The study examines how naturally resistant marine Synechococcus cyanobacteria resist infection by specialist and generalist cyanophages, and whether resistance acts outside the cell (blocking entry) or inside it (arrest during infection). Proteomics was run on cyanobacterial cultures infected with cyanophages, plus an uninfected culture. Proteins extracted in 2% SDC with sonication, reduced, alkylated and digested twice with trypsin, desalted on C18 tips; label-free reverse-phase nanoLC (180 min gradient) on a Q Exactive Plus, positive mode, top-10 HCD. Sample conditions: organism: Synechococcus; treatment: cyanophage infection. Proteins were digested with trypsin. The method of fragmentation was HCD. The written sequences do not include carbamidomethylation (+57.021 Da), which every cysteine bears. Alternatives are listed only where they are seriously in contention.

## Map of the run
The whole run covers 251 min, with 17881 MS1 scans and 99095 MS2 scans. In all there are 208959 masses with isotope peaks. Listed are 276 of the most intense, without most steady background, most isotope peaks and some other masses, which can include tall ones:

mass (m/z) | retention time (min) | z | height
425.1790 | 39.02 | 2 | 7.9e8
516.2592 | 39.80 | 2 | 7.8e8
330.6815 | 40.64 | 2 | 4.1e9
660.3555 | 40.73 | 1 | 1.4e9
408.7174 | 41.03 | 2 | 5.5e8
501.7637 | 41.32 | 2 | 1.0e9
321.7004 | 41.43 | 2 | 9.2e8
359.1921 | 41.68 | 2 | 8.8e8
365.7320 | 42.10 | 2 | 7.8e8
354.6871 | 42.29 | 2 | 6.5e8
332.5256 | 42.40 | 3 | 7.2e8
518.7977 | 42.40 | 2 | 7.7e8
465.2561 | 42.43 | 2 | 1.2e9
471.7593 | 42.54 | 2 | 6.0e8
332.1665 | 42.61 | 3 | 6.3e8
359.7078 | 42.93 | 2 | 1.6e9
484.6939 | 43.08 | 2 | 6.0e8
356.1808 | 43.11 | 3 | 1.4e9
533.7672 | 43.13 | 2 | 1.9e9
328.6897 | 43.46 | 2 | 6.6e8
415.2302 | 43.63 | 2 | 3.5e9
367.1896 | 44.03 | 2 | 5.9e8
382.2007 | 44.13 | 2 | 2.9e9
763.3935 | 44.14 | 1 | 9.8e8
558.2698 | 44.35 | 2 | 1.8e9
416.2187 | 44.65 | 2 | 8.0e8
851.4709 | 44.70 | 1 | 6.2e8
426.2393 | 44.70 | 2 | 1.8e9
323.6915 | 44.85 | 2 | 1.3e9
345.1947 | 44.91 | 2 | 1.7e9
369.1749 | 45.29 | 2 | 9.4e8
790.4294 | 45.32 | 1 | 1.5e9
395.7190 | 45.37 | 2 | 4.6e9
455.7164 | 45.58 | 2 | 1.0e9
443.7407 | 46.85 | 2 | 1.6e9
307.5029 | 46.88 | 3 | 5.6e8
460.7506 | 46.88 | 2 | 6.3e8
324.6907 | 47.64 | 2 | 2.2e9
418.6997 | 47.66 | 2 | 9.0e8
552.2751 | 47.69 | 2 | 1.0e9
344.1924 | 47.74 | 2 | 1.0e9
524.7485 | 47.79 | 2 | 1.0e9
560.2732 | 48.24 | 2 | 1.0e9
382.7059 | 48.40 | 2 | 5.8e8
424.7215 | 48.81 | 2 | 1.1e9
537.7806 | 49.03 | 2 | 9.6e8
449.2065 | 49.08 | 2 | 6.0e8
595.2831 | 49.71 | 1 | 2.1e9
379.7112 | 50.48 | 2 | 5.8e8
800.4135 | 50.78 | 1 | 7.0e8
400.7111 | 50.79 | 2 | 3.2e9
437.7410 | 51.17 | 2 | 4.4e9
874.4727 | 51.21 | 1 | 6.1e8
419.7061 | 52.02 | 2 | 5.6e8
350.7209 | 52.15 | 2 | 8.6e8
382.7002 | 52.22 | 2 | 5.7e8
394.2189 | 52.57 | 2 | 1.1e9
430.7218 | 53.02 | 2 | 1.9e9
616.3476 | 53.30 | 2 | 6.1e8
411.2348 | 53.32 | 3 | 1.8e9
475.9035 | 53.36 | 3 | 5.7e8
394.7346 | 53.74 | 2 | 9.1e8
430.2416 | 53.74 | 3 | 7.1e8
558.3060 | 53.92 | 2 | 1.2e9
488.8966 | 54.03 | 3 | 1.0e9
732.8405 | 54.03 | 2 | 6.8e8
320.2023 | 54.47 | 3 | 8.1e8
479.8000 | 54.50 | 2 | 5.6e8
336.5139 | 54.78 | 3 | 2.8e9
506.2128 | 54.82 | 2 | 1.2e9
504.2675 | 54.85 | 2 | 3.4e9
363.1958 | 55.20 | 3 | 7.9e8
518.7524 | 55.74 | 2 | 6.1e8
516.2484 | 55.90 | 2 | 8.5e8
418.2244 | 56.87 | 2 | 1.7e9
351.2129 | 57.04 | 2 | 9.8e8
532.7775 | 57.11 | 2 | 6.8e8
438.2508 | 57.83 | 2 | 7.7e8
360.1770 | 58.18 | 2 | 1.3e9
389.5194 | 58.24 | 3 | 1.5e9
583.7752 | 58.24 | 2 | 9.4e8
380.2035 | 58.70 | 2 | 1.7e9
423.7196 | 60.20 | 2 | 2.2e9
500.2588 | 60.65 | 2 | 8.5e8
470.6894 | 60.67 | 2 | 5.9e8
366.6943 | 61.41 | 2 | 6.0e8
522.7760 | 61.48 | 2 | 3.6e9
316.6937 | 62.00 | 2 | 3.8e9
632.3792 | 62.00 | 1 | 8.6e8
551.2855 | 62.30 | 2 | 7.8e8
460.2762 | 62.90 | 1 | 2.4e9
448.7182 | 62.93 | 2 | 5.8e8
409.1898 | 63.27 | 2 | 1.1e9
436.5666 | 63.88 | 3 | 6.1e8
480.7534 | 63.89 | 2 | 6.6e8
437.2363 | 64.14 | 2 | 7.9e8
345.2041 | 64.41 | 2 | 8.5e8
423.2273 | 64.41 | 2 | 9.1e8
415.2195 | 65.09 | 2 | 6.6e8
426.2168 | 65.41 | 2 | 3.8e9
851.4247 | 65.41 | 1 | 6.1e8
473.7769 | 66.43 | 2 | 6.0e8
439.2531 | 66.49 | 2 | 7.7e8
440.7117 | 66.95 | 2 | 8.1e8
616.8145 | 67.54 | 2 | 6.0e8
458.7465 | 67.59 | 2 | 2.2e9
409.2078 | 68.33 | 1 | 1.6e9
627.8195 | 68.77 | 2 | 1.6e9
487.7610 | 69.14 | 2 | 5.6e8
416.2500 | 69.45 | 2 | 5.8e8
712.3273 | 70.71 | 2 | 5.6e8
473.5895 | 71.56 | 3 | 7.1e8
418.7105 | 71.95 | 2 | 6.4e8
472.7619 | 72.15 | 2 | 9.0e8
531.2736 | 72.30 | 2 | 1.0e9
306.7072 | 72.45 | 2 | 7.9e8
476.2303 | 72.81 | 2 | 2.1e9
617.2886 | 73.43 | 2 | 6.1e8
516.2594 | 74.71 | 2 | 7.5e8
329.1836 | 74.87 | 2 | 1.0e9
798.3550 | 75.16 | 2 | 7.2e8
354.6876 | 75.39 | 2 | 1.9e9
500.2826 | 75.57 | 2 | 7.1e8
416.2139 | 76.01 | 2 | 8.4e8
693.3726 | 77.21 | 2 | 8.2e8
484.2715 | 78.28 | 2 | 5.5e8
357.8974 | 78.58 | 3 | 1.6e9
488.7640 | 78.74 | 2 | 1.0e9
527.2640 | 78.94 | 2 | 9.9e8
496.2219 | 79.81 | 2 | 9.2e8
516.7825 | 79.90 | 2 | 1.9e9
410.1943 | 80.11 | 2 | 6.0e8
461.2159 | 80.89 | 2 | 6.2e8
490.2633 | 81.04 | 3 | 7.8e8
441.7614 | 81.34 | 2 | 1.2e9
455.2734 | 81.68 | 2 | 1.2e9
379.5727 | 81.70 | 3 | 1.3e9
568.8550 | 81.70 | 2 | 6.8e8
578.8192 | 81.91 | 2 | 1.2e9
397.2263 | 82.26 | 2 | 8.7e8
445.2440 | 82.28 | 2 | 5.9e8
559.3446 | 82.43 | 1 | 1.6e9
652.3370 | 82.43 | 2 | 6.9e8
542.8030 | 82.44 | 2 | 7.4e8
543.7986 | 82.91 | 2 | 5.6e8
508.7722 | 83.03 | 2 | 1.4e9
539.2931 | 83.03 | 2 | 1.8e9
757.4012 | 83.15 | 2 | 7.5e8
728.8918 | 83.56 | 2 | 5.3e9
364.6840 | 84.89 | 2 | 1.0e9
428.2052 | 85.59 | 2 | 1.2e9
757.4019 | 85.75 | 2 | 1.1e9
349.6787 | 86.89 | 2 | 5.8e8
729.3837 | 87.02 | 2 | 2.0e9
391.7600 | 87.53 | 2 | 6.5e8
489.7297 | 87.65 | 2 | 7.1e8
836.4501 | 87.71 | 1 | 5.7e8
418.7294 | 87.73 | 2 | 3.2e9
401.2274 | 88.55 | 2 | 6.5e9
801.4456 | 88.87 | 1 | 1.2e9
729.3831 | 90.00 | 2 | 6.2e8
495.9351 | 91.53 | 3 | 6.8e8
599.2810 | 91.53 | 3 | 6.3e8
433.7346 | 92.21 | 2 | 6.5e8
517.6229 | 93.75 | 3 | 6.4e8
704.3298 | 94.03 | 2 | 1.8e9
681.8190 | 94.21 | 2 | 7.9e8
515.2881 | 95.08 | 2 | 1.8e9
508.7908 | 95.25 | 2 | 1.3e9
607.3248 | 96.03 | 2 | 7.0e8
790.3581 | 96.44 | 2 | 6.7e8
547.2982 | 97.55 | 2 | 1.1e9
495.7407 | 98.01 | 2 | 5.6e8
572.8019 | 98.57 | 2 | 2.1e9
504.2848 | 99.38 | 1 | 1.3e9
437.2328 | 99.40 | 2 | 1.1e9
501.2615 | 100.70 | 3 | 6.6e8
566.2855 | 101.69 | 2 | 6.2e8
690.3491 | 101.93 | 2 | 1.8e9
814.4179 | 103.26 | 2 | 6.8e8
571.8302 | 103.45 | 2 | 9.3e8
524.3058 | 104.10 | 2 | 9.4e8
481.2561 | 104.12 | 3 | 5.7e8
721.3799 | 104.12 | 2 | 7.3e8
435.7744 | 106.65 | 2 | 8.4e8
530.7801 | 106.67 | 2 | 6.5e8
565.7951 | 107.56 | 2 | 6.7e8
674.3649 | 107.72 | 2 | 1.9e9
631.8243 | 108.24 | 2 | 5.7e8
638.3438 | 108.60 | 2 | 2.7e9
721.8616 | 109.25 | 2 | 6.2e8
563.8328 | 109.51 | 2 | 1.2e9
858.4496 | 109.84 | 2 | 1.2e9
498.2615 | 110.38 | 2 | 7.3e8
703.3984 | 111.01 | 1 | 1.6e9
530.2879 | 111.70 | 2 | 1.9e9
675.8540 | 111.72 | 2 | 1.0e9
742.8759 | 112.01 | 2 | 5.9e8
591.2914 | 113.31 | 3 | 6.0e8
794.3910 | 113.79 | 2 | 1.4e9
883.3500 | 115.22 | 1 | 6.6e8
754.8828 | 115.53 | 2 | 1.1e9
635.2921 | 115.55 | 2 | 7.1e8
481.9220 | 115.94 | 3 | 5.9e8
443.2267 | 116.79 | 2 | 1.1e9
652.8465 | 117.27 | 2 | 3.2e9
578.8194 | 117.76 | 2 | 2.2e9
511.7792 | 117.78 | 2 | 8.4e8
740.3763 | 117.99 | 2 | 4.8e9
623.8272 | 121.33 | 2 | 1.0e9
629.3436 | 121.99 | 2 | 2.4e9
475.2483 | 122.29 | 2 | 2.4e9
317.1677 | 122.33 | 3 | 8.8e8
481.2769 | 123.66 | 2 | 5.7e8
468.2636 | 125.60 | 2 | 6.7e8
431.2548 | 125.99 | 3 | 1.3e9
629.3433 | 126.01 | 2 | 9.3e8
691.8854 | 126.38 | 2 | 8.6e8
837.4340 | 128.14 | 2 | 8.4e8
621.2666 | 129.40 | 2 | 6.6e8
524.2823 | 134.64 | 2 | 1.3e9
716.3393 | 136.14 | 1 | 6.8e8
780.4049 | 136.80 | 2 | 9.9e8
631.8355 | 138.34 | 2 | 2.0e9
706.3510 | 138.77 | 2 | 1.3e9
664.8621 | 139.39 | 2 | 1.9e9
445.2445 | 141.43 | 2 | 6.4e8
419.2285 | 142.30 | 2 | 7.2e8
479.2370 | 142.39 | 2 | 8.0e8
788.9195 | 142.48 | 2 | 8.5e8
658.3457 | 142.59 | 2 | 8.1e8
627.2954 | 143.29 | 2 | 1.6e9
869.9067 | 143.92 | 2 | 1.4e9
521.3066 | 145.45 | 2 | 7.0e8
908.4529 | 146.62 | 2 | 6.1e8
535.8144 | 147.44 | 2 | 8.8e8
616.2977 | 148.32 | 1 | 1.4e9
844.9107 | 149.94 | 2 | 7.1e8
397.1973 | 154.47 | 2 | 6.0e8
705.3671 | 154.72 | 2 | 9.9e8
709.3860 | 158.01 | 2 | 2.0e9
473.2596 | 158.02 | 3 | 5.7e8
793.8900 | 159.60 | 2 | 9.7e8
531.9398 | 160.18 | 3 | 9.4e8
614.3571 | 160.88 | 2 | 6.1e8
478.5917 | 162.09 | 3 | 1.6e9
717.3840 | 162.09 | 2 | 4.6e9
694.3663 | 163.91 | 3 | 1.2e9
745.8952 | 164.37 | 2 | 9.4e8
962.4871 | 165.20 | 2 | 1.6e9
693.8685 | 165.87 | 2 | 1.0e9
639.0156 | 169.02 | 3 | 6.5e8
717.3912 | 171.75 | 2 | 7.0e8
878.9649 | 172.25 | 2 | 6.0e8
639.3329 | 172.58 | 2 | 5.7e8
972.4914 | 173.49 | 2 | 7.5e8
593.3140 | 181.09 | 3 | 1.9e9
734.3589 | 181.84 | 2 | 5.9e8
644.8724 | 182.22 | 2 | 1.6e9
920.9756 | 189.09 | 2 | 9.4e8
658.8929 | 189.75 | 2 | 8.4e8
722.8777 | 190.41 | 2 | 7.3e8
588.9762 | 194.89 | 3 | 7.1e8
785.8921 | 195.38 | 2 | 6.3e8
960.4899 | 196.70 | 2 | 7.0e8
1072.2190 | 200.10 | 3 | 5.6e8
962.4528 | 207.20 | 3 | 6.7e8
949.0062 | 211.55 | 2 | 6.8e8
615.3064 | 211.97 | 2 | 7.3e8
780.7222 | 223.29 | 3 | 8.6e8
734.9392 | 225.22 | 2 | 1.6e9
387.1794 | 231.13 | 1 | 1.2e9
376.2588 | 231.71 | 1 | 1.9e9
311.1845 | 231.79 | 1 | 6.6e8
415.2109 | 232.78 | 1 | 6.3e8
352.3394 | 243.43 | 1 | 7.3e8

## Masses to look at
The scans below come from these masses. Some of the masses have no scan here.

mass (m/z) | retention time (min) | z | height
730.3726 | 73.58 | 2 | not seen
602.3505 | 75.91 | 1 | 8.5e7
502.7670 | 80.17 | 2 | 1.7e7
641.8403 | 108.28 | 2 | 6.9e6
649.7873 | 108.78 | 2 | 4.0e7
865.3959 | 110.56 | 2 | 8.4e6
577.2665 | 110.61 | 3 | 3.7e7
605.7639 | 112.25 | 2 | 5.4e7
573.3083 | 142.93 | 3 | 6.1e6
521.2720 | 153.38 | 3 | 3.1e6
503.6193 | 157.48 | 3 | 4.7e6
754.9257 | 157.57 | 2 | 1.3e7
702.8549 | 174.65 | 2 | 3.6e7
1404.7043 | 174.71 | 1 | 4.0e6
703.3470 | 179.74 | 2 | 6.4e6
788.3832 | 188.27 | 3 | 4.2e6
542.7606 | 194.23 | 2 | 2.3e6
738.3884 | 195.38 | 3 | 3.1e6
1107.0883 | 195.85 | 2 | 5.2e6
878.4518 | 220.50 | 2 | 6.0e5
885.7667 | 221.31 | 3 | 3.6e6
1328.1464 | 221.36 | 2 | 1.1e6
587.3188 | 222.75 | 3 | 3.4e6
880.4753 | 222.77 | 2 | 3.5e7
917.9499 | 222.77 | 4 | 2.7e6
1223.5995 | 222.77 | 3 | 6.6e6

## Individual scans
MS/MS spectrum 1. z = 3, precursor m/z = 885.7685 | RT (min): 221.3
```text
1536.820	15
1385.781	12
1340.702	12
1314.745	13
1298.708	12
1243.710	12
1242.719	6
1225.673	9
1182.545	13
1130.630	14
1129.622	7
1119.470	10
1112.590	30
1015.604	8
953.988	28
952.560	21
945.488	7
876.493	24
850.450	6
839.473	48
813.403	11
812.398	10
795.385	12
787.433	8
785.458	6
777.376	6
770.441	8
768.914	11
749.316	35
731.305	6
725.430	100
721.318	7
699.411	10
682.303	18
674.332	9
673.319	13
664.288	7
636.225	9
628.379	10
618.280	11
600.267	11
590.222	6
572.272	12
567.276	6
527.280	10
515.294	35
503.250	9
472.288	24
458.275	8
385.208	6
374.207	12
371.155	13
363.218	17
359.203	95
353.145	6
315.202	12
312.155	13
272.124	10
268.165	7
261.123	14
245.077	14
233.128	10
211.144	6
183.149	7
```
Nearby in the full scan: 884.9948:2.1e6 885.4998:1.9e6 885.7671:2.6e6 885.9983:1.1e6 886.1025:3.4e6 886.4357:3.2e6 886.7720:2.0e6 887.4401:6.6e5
Peptide call: EDMPYLPDGTPVDICLNPLGVPSR (confidence 0.99)
Fragment matches: 183.149 internal-LP-CO; 211.144 internal-LP; 233.128 internal-PY-CO; 245.077 b2; 261.123 internal-PY; 268.165 internal-PLG; 312.155 internal-PVD; 359.203 y3; 363.218 y7 2+; 371.155 internal-PDGT; 374.207 internal-PYL; 458.275 y4; 515.294 y5; 567.276 internal-PDGTPV; 628.379 y6; 721.318 a6; 725.430 y7; 731.305 b6-H2O; 749.316 b6; 768.914 y14 2+; 839.473 y8; 952.560 y9; 953.988 y18 2+; 1112.590 y10; 1119.470 b10; 1225.673 y11; 1340.702 y12; 1536.820 y14
Likely also present: EAALAAIDKVLSDLPSR/2 at m/z 885.00, with 272.124 b3; 385.208 b4; 472.288 y4; 527.280 b6; 787.433 y7; 1129.622 y10

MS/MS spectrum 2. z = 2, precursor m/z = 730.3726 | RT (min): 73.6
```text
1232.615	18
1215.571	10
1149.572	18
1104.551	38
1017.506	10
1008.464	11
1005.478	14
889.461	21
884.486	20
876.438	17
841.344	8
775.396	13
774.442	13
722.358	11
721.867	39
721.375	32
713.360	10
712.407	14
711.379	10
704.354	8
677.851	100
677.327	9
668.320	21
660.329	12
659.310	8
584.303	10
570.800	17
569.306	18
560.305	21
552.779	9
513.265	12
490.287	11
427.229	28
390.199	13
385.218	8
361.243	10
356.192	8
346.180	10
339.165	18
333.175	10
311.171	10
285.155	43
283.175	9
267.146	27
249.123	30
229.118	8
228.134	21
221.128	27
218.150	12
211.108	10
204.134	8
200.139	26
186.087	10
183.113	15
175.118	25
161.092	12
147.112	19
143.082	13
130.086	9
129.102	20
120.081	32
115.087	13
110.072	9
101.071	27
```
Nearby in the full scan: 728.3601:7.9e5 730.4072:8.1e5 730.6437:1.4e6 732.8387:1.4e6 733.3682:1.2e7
Peptide call: QVQSQDGQVETLK (confidence 0.99)
Fragment matches: 101.071 a1; 129.102 y1-H2O; 130.086 y1-NH3; 147.112 y1; 200.139 a2; 211.108 b2-NH3; 228.134 b2; 285.155 internal-GQV; 339.165 b3-NH3; 356.192 b3; 361.243 y3; 490.287 y4; 552.779 y10 2+; 889.461 y8; 1104.551 y10; 1232.615 y11

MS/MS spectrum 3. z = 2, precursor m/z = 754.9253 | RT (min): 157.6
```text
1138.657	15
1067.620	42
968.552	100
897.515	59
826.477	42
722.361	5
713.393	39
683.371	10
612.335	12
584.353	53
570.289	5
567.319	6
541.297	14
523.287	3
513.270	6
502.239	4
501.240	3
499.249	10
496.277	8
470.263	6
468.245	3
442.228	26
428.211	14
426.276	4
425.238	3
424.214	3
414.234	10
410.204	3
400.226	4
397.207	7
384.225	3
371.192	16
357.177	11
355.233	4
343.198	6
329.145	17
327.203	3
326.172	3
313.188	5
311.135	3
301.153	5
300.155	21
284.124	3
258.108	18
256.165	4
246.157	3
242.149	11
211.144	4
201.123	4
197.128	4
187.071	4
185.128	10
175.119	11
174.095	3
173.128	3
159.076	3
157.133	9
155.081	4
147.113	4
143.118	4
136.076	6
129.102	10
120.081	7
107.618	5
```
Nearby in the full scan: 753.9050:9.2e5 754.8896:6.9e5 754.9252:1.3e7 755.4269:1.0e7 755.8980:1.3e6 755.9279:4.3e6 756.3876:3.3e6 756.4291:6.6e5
Peptide call: LADAAVAALEPIQAR (confidence 0.99)
Fragment matches: 157.133 a2; 159.076 internal-AD-CO; 175.119 y1; 185.128 b2; 187.071 internal-AD; 211.144 internal-PI; 242.149 internal-IQ; 246.157 y2; 256.165 internal-AAL; 258.108 internal-ADA; 300.155 b3; 313.188 internal-IQA; 329.145 internal-ADAA; 343.198 a4; 355.233 internal-VAAL; 357.177 internal-DAAV; 371.192 b4; 414.234 a5; 442.228 b5; 468.245 internal-EPIQ; 523.287 b6-H2O; 541.297 b6; 567.319 y5-NH3; 584.353 y5; 612.335 b7; 683.371 b8; 713.393 y6; 826.477 y7; 897.515 y8; 968.552 y9; 1067.620 y10; 1138.657 y11

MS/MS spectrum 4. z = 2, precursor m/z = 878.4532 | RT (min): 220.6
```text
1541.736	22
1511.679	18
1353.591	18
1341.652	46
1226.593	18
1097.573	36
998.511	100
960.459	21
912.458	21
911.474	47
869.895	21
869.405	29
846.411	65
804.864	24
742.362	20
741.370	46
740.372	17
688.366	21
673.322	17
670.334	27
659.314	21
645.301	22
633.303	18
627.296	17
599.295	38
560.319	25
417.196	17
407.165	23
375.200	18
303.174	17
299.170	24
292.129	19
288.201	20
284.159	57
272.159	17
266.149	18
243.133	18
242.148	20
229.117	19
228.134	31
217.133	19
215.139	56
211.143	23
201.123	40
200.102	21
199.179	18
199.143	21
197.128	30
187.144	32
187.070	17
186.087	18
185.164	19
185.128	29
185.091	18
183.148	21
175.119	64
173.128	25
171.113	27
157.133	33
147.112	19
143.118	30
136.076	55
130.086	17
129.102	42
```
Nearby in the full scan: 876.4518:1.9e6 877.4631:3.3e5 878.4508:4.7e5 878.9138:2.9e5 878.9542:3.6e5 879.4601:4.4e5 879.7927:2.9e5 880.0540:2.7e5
Peptide call: ITSLDEVSGLAAHLGCL (confidence 0.99)
Fragment matches: 187.144 a2; 197.128 b2-H2O; 215.139 b2; 242.148 internal-GLA; 284.159 b3-H2O; 292.129 y2; 417.196 internal-TSLD; 599.295 y5; 659.314 b6; 670.334 y6; 740.372 b7-H2O; 741.370 y7; 911.474 y9; 998.511 y10; 1097.573 y11; 1341.652 y13; 1541.736 y15

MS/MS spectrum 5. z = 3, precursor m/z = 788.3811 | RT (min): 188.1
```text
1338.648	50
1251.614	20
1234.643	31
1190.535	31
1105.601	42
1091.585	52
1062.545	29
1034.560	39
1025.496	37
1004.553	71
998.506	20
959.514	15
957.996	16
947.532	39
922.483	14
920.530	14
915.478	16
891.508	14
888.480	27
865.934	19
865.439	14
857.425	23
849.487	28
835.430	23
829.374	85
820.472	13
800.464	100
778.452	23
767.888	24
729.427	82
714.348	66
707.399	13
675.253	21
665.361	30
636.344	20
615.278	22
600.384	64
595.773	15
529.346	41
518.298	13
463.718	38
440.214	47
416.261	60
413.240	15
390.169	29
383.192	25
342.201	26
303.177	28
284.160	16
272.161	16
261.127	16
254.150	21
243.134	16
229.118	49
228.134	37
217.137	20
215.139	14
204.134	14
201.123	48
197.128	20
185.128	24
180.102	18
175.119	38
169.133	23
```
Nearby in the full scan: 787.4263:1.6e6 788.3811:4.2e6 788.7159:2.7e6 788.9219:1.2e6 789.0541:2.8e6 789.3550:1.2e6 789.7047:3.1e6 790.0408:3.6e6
Peptide call: LM[+15.9949]EPQVDPVSCSGFAEAIIQR (confidence 0.99)
Fragment matches: 175.119 y1; 185.128 internal-AI; 197.128 b2-CH4SO; 228.134 internal-QV; 261.127 b2; 284.160 internal-PVS; 303.177 y2; 390.169 b3; 416.261 y3; 440.214 internal-PQVD; 529.346 y4; 600.384 y5; 615.278 b5; 714.348 b6; 729.427 y6; 767.888 y14 2+; 800.464 y7; 829.374 b7; 865.934 y16-H2O 2+; 947.532 y8; 1004.553 y9; 1025.496 b9; 1091.585 y10; 1251.614 y11; 1338.648 y12

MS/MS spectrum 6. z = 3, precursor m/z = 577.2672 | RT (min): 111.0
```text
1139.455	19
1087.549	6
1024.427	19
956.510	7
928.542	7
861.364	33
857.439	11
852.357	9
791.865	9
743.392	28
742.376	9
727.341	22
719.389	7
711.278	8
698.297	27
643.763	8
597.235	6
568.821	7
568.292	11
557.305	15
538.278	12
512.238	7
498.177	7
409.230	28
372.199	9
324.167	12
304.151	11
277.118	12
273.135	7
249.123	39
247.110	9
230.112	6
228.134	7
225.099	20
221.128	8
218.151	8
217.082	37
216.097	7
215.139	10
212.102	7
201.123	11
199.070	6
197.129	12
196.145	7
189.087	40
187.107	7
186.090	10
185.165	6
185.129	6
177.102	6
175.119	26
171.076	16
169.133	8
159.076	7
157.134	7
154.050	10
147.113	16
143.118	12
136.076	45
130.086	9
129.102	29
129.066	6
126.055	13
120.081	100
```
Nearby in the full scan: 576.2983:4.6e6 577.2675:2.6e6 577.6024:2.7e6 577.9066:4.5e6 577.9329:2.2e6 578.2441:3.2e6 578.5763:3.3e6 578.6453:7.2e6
Peptide call: FEGDGHMVNPGEEIAK (confidence 0.99)
Fragment matches: 120.081 immonium F; 129.102 y1-H2O; 130.086 y1-NH3; 147.113 y1; 201.123 y2-NH3; 218.151 y2; 249.123 a2; 277.118 b2; 372.199 y7 2+; 727.341 y14 2+; 743.392 y7; 791.865 y15 2+; 857.439 y8; 956.510 y9; 1087.549 y10

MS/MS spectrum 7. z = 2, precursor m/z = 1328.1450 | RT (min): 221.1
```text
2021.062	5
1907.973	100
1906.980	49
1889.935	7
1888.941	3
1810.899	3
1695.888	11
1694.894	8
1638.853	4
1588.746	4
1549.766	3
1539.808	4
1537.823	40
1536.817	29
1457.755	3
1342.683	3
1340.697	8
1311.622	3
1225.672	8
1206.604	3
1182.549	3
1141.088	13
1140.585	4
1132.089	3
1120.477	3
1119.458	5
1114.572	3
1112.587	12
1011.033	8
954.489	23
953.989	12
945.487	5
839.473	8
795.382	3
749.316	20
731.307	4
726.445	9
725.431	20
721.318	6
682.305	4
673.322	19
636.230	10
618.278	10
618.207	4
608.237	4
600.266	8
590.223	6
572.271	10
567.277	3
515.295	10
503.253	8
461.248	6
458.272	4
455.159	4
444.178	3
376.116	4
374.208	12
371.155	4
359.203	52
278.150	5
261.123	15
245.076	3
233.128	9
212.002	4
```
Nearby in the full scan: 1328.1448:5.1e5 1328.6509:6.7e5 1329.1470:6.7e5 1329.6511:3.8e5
The same neutral mass as scan 1, at another charge and at about the same time. Shared peaks include that scan's y5, y7, y8, y10, y11, y12, y14 and y18 2+.
Peptide call: EDMPYLPDGTPVDICLNPLGVPSR (confidence 0.99)
Fragment matches: 233.128 internal-PY-CO; 245.076 b2; 261.123 internal-PY; 359.203 y3; 371.155 internal-PDGT; 374.208 internal-PYL; 376.116 b3; 455.159 b4-H2O; 458.272 y4; 515.295 y5; 567.277 internal-PDGTPV; 608.237 a5; 636.230 b5; 721.318 a6; 725.431 y7; 731.307 b6-H2O; 749.316 b6; 839.473 y8; 953.989 y18 2+; 954.489 y18 2+ M+1; 1112.587 y10; 1119.458 b10; 1140.585 y21 2+; 1225.672 y11; 1340.697 y12; 1536.817 y14; 1537.823 y14 M+1; 1694.894 y16; 1695.888 y16 M+1; 1888.941 y18-H2O; 1889.935 y18-NH3; 1906.980 y18; 1907.973 y18 M+1

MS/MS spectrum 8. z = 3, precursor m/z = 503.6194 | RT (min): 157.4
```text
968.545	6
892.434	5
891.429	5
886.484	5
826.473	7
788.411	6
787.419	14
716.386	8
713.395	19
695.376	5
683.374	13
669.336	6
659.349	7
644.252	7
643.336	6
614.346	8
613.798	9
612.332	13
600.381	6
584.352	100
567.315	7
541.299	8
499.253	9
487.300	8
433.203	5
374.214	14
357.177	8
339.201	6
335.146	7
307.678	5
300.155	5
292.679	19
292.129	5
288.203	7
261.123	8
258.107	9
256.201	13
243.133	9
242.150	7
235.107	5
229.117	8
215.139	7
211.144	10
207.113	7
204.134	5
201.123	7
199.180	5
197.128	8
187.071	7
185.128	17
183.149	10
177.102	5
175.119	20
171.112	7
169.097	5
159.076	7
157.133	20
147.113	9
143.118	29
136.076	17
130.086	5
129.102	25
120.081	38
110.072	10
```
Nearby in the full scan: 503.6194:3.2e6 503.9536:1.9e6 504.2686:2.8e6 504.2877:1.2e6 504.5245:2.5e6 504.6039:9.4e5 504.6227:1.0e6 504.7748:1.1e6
The same neutral mass as scan 3, at another charge and at about the same time. The peaks in common include that scan's b6, b7, b8, y1, y5, y6, y7 and y9.
Peptide call: LADAAVAALEPIQAR (confidence 0.99)
Fragment matches: 157.133 a2; 175.119 y1; 185.128 b2; 242.150 internal-AAV; 258.107 internal-ADA; 292.679 y5 2+; 300.155 b3; 339.201 internal-PIQ; 357.177 internal-DAAV; 374.214 y3; 487.300 y4; 541.299 b6; 584.352 y5; 612.332 b7; 683.374 b8; 695.376 y6-H2O; 713.395 y6; 826.473 y7; 968.545 y9

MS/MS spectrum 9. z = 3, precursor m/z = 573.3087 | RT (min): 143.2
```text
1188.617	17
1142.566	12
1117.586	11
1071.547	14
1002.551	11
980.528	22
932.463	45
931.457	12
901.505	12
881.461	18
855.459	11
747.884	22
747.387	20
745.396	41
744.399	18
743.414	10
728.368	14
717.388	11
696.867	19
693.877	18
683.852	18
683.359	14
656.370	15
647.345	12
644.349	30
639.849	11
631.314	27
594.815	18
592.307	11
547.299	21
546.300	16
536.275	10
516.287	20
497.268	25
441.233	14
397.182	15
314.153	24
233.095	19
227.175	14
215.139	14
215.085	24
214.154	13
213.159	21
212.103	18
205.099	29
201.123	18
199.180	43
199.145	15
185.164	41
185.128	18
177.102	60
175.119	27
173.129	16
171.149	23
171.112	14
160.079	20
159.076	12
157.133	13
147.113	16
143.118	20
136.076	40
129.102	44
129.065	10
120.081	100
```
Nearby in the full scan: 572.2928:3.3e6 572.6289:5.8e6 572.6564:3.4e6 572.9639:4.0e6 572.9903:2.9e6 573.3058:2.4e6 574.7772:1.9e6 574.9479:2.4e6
Peptide call: MTVVVADTGDLEAIRK (confidence 0.99)
Fragment matches: 129.102 y1-H2O; 147.113 y1; 205.099 a2; 215.085 b2-H2O; 233.095 b2; 314.153 b3-H2O; 594.815 y11 2+; 644.349 y12 2+; 693.877 y13 2+; 743.414 y14 2+; 901.505 y8; 1002.551 y9; 1117.586 y10; 1188.617 y11

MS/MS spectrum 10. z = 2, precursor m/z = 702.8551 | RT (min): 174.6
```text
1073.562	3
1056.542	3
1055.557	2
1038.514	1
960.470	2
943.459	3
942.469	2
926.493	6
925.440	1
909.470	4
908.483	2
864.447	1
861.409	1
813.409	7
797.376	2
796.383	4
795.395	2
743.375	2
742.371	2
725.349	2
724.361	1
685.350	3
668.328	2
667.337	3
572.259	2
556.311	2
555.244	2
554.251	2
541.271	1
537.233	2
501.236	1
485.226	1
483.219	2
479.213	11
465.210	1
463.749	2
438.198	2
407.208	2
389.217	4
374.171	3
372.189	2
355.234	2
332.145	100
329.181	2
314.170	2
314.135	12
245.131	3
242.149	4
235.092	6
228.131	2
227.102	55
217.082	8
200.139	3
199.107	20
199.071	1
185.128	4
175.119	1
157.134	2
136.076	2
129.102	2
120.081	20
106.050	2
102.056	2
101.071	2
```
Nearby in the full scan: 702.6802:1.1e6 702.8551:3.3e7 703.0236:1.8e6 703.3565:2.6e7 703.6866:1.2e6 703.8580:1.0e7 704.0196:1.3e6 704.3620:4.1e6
Peptide call: LAEGNSIQLFPES (confidence 0.99)
Fragment matches: 101.071 immonium Q; 102.056 immonium E; 106.050 y1; 120.081 immonium F; 157.134 a2; 185.128 b2; 199.107 internal-PE-CO; 217.082 y2-H2O; 227.102 internal-PE; 235.092 y2; 242.149 internal-IQ; 314.135 y3-H2O; 314.170 b3; 329.181 internal-SIQ; 332.145 y3; 355.234 internal-IQL; 372.189 internal-GNSI; 374.171 internal-FPE; 389.217 internal-QLF; 479.213 y4; 554.251 b6-H2O; 555.244 b6-NH3; 667.337 b7-H2O; 668.328 b7-NH3; 685.350 b7; 795.395 b8-H2O; 796.383 b8-NH3; 813.409 b8; 908.483 b9-H2O; 909.470 b9-NH3; 926.493 b9; 1055.557 b10-H2O; 1056.542 b10-NH3; 1073.562 b10

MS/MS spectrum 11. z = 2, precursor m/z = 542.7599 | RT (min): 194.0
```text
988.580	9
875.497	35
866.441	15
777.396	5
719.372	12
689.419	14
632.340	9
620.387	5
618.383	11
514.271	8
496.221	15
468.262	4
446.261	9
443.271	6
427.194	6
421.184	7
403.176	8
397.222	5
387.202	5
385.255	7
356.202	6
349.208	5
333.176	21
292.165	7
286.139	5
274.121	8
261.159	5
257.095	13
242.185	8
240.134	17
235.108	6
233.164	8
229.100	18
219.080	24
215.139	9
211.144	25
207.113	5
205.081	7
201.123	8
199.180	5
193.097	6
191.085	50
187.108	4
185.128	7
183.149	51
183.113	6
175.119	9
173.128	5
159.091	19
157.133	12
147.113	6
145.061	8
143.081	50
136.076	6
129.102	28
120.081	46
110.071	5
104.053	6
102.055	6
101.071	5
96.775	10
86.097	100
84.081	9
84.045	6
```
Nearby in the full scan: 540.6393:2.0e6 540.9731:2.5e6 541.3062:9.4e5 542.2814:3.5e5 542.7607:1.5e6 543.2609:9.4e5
Peptide call: SMFSWLKDA (confidence 0.99)
Fragment matches: 84.081 immonium K-NH3; 86.097 immonium L/I; 104.053 immonium M; 120.081 immonium F; 159.091 immonium W; 191.085 a2; 205.081 y2; 219.080 b2; 333.176 y3; 387.202 internal-SWL; 403.176 internal-FSW-H2O; 421.184 internal-FSW; 446.261 y4; 632.340 y5; 719.372 y6; 866.441 y7

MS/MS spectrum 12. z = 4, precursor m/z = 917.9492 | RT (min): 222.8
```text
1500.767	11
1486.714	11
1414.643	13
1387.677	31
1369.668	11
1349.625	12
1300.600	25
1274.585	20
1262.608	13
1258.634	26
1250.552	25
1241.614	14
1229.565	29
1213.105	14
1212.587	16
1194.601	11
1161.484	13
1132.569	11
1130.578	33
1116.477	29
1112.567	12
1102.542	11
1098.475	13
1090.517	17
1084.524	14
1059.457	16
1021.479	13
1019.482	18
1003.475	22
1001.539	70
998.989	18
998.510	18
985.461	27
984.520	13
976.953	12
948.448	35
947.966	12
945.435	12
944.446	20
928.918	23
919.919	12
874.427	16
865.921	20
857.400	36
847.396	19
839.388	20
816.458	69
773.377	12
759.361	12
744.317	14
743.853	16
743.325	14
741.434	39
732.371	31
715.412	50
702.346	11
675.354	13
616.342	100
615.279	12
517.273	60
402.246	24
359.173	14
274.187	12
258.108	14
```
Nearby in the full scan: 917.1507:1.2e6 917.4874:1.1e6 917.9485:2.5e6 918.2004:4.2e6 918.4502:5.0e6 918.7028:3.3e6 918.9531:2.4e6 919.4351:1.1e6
Peptide call: EEAEREISN[+0.9840]GIANADQQLAQLEQEGQTVVDQVR (confidence 0.98)
Fragment matches: 258.108 internal-EQ; 274.187 y2; 402.246 y3; 517.273 y4; 615.279 b5; 616.342 y5; 715.412 y6; 744.317 b6; 816.458 y7; 839.388 b7-H2O; 857.400 b7; 919.919 b17-H2O 2+; 928.918 b17 2+; 976.953 b18-NH3 2+; 984.520 y9-NH3; 985.461 b18 2+; 1001.539 y9; 1059.457 b9; 1098.475 b10-H2O; 1112.567 y10-H2O; 1116.477 b10; 1130.578 y10; 1229.565 b11; 1241.614 y11-NH3; 1258.634 y11; 1300.600 b12; 1369.668 y12-H2O; 1387.677 y12; 1414.643 b13; 1500.767 y13

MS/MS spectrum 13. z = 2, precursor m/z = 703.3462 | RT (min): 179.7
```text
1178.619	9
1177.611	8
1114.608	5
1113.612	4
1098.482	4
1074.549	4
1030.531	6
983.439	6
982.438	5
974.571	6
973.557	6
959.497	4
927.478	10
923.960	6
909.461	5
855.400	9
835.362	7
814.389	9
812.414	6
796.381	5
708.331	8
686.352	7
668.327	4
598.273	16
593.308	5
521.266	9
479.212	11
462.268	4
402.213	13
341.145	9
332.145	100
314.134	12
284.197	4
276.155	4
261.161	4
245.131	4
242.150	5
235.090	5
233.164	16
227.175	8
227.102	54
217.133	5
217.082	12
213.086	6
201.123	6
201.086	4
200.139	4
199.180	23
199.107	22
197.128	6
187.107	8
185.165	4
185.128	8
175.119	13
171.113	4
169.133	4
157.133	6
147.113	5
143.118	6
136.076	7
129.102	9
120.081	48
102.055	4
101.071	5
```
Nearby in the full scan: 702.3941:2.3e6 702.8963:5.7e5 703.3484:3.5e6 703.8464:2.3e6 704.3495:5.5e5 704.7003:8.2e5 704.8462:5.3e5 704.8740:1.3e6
Compared with scan 10, the neutral mass is about 0.98 Da heavier. Recurring here: scan 10's b2, y2, y3 and y4. Moved by the same mass: that scan's b8 to 814.389, b9 to 927.478, b10 to 1074.549.
Peptide call: LAEGN[+0.9840]SIQLFPES (confidence 0.75); or LAEGNSIQ[+0.9840]LFPES (confidence 0.05)
Same sequence; the site is what is uncertain.
Fragment matches for the first candidate: 101.071 immonium Q; 102.055 immonium E; 120.081 immonium F; 157.133 a2; 185.128 b2; 217.082 y2-H2O; 235.090 y2; 314.134 y3-H2O; 332.145 y3; 479.212 y4; 668.327 b7-H2O; 796.381 b8-H2O; 814.389 b8; 909.461 b9-H2O; 927.478 b9; 1074.549 b10

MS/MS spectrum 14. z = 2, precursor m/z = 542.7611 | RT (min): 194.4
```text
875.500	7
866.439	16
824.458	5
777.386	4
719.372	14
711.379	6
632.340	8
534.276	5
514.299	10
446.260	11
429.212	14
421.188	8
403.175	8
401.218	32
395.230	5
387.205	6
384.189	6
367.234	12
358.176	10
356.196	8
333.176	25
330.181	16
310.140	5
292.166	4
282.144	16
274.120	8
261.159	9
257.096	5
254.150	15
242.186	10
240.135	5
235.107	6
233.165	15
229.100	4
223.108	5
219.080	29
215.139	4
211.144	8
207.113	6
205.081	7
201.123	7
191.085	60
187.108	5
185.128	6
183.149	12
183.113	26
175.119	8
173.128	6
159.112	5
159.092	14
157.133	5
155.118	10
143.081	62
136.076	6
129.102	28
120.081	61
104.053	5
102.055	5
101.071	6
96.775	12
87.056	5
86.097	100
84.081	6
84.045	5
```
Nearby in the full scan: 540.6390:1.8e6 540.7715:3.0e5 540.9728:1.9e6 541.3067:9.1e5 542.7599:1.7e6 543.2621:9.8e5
Same precursor as scan 11 and at about the same time. Shared peaks include that scan's b2, y2, y3, y4, y5, y6 and y7.
Peptide call: SMFSWLKDA (confidence 0.99)
Fragment matches: 84.081 immonium K-NH3; 86.097 immonium L/I; 104.053 immonium M; 120.081 immonium F; 159.092 immonium W; 191.085 a2; 205.081 y2; 207.113 internal-FS-CO; 219.080 b2; 235.107 internal-FS; 242.186 internal-LK; 274.120 internal-SW; 333.176 y3; 387.205 internal-SWL; 403.175 internal-FSW-H2O; 421.188 internal-FSW; 446.260 y4; 632.340 y5; 719.372 y6; 866.439 y7

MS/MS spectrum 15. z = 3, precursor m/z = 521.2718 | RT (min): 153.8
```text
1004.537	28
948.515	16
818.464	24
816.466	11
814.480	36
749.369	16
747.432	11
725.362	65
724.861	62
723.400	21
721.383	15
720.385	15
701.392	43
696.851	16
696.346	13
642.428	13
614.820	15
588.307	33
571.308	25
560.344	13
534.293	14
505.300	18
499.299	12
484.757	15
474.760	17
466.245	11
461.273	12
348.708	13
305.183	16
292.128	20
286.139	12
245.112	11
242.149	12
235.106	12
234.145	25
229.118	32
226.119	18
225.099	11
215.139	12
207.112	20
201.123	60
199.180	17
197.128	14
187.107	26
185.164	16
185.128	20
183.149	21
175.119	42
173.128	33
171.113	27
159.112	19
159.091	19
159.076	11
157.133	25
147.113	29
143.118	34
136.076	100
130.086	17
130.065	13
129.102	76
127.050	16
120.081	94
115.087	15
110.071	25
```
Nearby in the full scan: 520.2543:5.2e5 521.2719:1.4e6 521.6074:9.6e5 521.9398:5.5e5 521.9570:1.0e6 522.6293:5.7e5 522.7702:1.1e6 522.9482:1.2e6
Peptide call: LGYSHWAELSLASK (confidence 0.99)
Fragment matches: 110.071 immonium H; 129.102 y1-H2O; 130.086 y1-NH3; 136.076 immonium Y; 143.118 a2; 147.113 y1; 159.091 immonium W; 171.113 b2; 201.123 y4-NH3 2+; 234.145 y2; 305.183 y3; 505.300 y5; 571.308 y10 2+; 614.820 y11 2+; 696.346 y12 2+; 696.851 y12 2+ M+1; 724.861 y13 2+; 725.362 y13 2+ M+1; 747.432 y7; 818.464 y8; 1004.537 y9
Likely also present: LAVGFGAPQYVVSQK/3 at m/z 521.96, with 185.128 b2; 461.273 y4; 560.344 y5; 723.400 y6; 948.515 y8

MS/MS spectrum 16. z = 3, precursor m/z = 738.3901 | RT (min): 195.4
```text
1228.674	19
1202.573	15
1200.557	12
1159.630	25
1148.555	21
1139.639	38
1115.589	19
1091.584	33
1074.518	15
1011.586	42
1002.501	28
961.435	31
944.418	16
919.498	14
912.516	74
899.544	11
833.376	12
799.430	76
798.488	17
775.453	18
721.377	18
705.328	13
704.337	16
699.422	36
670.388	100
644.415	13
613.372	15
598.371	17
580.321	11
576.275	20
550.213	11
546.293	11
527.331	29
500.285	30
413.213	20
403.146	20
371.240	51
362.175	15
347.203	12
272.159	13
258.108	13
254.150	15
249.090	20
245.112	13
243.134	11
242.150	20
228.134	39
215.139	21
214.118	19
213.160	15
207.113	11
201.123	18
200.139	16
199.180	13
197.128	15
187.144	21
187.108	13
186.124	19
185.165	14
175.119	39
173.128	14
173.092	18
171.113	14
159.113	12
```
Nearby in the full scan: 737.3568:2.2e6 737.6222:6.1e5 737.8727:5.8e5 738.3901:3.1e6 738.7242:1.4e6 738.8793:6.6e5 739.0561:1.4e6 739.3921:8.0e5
Peptide call: VQNAYGAEQIQVLEGLEPVR (confidence 0.99)
Fragment matches: 171.113 internal-GL; 175.119 y1; 185.165 internal-VL-CO; 186.124 y3 2+; 197.128 internal-PV; 200.139 a2; 213.160 internal-VL; 215.139 internal-LE-CO; 228.134 b2; 242.150 internal-QI; 243.134 internal-LE; 258.108 internal-EQ; 371.240 y3; 413.213 b4; 500.285 y4; 576.275 b5; 613.372 y5; 670.388 y6; 704.337 b7; 799.430 y7; 833.376 b8; 912.516 y8; 944.418 b9-NH3; 961.435 b9; 1011.586 y9; 1074.518 b10; 1139.639 y10; 1202.573 b11

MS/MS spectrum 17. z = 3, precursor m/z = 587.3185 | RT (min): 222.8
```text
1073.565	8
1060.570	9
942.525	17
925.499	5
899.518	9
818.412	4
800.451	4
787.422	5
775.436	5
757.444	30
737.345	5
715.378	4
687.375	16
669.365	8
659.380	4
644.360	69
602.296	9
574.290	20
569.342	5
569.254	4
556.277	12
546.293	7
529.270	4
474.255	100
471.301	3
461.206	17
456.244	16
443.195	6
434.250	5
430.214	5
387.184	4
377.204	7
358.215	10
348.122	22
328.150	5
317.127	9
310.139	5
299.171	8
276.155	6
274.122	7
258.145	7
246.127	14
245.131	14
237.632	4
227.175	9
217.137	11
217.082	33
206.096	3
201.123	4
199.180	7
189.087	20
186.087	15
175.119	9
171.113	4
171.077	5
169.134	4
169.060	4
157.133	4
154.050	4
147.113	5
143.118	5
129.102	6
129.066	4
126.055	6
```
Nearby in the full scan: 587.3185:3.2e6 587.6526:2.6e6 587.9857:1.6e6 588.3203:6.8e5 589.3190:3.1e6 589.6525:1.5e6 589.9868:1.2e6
Peptide call: SEMLLLMGQLGIPTEK (confidence 0.99)
Fragment matches: 129.102 y1-H2O; 143.118 internal-LG-CO; 147.113 y1; 171.113 internal-LG; 186.087 internal-GQ; 189.087 a2; 199.180 internal-LL-CO; 217.082 b2; 217.137 internal-ML-CO; 227.175 internal-LL; 237.632 y4 2+; 245.131 internal-ML; 258.145 y2-H2O; 276.155 y2; 299.171 internal-GQL; 310.139 internal-PTE-H2O; 317.127 internal-MGQ; 328.150 internal-PTE; 348.122 b3; 358.215 internal-MLL; 377.204 y3; 430.214 internal-LMGQ; 434.250 y8-H2O 2+; 443.195 b4-H2O; 456.244 y4-H2O; 461.206 b4; 471.301 internal-MLLL; 474.255 y4; 546.293 a5; 556.277 b5-H2O; 574.290 b5; 644.360 y6; 659.380 a6; 669.365 b6-H2O; 687.375 b6; 757.444 y7; 818.412 b7; 925.499 y9-NH3; 942.525 y9; 1073.565 y10

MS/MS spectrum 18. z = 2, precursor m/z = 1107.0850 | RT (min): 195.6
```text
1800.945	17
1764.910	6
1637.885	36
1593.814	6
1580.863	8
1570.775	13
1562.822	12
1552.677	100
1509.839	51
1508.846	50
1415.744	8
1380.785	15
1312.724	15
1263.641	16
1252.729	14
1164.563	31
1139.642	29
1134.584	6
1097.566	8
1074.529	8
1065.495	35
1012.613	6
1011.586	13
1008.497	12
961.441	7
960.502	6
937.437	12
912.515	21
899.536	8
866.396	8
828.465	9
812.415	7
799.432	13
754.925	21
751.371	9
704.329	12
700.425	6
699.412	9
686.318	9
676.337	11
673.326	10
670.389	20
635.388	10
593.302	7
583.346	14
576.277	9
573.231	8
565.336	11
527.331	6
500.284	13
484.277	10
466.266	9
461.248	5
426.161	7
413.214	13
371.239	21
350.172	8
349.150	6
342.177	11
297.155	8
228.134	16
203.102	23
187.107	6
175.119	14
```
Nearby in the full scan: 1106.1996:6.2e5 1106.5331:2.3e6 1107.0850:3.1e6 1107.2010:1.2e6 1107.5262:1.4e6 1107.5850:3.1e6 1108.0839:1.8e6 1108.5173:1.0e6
Same neutral mass as scan 16, at another charge and at about the same time. The peaks in common include scan 16's y1, y3, y4, y6, y7, y8, y9 and y10.
Peptide call: VQNAYGAEQIQVLEGLEPVR (confidence 0.99)
Fragment matches: 175.119 y1; 228.134 b2; 342.177 b3; 349.150 internal-NAY; 371.239 y3; 413.214 b4; 500.284 y4; 576.277 b5; 670.389 y6; 676.337 a7; 704.329 b7; 799.432 y7; 912.515 y8; 961.441 b9; 1011.586 y9; 1074.529 b10; 1139.642 y10; 1252.729 y11; 1380.785 y12; 1509.839 y13; 1580.863 y14; 1637.885 y15; 1800.945 y16

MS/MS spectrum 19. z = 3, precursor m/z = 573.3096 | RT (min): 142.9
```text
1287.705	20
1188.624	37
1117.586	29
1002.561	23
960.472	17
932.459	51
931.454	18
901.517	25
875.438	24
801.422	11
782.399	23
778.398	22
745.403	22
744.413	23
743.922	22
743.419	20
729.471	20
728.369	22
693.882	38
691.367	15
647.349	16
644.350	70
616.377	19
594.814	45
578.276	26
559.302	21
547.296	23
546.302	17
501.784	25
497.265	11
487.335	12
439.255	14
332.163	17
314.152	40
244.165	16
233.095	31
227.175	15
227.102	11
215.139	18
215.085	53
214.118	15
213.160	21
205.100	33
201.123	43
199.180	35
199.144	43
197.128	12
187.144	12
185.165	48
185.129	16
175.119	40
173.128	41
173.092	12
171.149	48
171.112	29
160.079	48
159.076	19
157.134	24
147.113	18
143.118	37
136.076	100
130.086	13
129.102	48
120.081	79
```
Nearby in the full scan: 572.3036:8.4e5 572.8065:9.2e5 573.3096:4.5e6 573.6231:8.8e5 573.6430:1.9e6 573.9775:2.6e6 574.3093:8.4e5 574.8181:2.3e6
The same precursor as scan 9 and at about the same time. The peaks in common include scan 9's y8, y9, y10, y11, y11 2+, y12 2+, y13 2+ and y14 2+.
Peptide call: MTVVVADTGDLEAIRK (confidence 0.99)
Fragment matches: 129.102 y1-H2O; 130.086 y1-NH3; 147.113 y1; 205.100 a2; 215.085 b2-H2O; 233.095 b2; 314.152 b3-H2O; 332.163 b3; 487.335 y4; 501.784 y9 2+; 559.302 y10 2+; 594.814 y11 2+; 616.377 y5; 644.350 y12 2+; 693.882 y13 2+; 729.471 y6; 743.419 y14 2+; 743.922 y14 2+ M+1; 901.517 y8; 1002.561 y9; 1117.586 y10; 1188.624 y11; 1287.705 y12

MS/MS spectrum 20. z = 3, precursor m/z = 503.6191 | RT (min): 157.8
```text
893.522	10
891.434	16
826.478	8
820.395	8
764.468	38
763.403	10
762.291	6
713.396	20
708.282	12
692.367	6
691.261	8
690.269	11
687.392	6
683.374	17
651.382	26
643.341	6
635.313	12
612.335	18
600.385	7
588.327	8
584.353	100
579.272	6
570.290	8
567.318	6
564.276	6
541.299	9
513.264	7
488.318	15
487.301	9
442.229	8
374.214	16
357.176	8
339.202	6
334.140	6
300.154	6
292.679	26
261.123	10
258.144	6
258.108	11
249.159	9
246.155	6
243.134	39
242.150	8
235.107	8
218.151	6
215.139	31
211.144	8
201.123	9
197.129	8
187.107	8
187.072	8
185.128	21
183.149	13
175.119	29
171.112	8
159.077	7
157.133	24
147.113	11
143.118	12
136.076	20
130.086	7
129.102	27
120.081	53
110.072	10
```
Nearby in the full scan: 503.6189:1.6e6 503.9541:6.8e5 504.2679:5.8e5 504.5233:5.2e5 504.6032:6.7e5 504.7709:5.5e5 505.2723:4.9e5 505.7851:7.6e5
Same neutral mass as scan 3, at another charge and at about the same time. Shared peaks include scan 3's b6, b7, b8, y1, y2, y5, y6 and y7.
Peptide call: LADAAVAALEPIQAR (confidence 0.99)
Fragment matches: 157.133 a2; 175.119 y1; 185.128 b2; 242.150 internal-AAV; 246.155 y2; 258.108 internal-ADA; 292.679 y5 2+; 300.154 b3; 339.202 internal-PIQ; 357.176 internal-DAAV; 374.214 y3; 442.229 b5; 487.301 y4; 541.299 b6; 567.318 y5-NH3; 584.353 y5; 612.335 b7; 683.374 b8; 713.396 y6; 826.478 y7

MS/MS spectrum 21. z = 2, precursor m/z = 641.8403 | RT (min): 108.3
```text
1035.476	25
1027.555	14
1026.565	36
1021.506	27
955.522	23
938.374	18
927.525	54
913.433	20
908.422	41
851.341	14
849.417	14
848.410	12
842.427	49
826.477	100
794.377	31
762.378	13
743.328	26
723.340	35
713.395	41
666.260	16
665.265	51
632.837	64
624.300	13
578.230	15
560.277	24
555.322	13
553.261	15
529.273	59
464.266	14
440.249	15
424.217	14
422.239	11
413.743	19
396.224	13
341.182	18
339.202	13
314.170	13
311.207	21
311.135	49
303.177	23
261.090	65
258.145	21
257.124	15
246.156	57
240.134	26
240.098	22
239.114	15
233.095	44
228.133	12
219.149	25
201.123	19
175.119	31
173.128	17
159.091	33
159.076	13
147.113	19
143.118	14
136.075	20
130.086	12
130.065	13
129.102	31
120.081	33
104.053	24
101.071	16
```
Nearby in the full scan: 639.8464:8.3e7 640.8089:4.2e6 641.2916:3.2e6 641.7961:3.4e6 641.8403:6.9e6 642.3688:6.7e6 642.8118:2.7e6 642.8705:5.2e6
Peptide call: QQALEALPADAR (confidence 0.99)
Fragment matches: 101.071 a1; 175.119 y1; 239.114 b2-H2O; 240.098 b2-NH3; 246.156 y2; 257.124 b2; 311.135 b3-NH3; 314.170 internal-ALE; 424.217 b4-NH3; 529.273 y5; 553.261 b5-NH3; 624.300 b6-NH3; 632.837 p-H2O 2+; 713.395 y7; 842.427 y8; 955.522 y9; 1026.565 y10

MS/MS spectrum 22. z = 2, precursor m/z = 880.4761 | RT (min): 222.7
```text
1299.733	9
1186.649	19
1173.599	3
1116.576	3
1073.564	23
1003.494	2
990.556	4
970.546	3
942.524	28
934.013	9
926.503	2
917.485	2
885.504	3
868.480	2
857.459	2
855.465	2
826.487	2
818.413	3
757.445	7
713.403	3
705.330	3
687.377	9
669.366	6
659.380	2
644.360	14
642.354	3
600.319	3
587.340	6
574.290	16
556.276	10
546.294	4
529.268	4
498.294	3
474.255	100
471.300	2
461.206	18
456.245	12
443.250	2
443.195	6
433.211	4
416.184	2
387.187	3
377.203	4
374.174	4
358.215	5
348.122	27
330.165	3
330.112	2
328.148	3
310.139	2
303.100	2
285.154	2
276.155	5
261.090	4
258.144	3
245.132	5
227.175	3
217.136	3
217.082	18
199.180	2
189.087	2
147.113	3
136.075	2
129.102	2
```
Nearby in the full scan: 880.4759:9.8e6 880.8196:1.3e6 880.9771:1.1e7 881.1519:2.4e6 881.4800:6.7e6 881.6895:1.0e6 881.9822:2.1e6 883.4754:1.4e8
The same neutral mass as scan 17, at another charge and at about the same time. Recurring here: that scan's y1, y2, y3, y4, y6, y7, y9 and y10.
Peptide call: SEMLLLMGQLGIPTEK (confidence 0.90)
Fragment matches: 129.102 y1-H2O; 147.113 y1; 189.087 a2; 199.180 internal-LL-CO; 217.082 b2; 217.136 internal-ML-CO; 227.175 internal-LL; 245.132 internal-ML; 258.144 y2-H2O; 261.090 internal-EM; 276.155 y2; 310.139 internal-PTE-H2O; 328.148 internal-PTE; 330.112 b3-H2O; 348.122 b3; 358.215 internal-MLL; 374.174 internal-EML; 377.203 y3; 433.211 a4; 443.195 b4-H2O; 456.245 y4-H2O; 461.206 b4; 471.300 internal-MLLL; 474.255 y4; 546.294 a5; 556.276 b5-H2O; 574.290 b5; 587.340 y5; 644.360 y6; 659.380 a6; 669.366 b6-H2O; 687.377 b6; 757.445 y7; 818.413 b7; 868.480 y8-NH3; 885.504 y8; 942.524 y9; 1003.494 b9; 1073.564 y10; 1116.576 b10; 1173.599 b11; 1186.649 y11; 1299.733 y12

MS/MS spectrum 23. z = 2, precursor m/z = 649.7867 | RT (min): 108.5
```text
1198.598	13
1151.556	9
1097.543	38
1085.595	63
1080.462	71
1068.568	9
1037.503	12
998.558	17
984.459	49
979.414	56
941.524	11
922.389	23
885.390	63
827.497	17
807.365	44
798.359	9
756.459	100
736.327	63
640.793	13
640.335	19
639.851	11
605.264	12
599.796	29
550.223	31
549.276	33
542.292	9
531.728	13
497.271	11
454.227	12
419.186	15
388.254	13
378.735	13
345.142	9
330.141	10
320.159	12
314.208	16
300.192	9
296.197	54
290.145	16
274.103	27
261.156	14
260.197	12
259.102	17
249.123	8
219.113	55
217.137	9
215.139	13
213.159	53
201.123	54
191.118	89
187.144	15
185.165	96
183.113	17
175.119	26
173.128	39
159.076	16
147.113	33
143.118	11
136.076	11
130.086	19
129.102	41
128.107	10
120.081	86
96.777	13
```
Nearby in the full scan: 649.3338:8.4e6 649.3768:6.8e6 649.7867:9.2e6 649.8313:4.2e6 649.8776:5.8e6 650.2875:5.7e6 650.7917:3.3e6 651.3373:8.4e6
Peptide call: AFTGDASVMEDR (confidence 0.99)
Fragment matches: 120.081 immonium F; 175.119 y1; 191.118 a2; 219.113 b2; 274.103 internal-TGD; 290.145 y2; 320.159 b3; 345.142 internal-TGDA; 419.186 y3; 531.728 y10-H2O 2+; 550.223 y4; 605.264 y11-H2O 2+; 736.327 y6; 807.365 y7; 922.389 y8; 979.414 y9; 1080.462 y10

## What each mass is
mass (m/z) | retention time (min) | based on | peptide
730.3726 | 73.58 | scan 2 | QVQSQDGQVETLK
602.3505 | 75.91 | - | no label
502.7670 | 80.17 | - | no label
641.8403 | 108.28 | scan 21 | QQALEALPADAR
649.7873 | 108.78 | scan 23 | AFTGDASVMEDR
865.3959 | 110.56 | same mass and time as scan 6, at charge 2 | FEGDGHMVNPGEEIAK
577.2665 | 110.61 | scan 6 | FEGDGHMVNPGEEIAK
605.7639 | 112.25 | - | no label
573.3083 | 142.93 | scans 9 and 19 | MTVVVADTGDLEAIRK
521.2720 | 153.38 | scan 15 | LGYSHWAELSLASK
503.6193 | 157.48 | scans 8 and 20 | LADAAVAALEPIQAR
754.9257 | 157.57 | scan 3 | LADAAVAALEPIQAR
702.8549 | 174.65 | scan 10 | LAEGNSIQLFPES
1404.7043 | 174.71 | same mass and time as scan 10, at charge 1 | LAEGNSIQLFPES
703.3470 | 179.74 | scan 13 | LAEGN[+0.9840]SIQLFPES (site uncertain)
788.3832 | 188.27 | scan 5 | LM[+15.9949]EPQVDPVSCSGFAEAIIQR
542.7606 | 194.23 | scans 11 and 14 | SMFSWLKDA
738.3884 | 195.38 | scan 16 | VQNAYGAEQIQVLEGLEPVR
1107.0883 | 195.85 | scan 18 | VQNAYGAEQIQVLEGLEPVR
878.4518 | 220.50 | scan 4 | ITSLDEVSGLAAHLGCL
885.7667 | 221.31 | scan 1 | EDMPYLPDGTPVDICLNPLGVPSR
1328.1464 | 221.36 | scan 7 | EDMPYLPDGTPVDICLNPLGVPSR
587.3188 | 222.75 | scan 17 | SEMLLLMGQLGIPTEK
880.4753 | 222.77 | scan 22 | SEMLLLMGQLGIPTEK
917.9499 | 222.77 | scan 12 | EEAEREISN[+0.9840]GIANADQQLAQLEQEGQTVVDQVR
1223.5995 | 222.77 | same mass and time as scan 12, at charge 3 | EEAEREISN[+0.9840]GIANADQQLAQLEQEGQTVVDQVR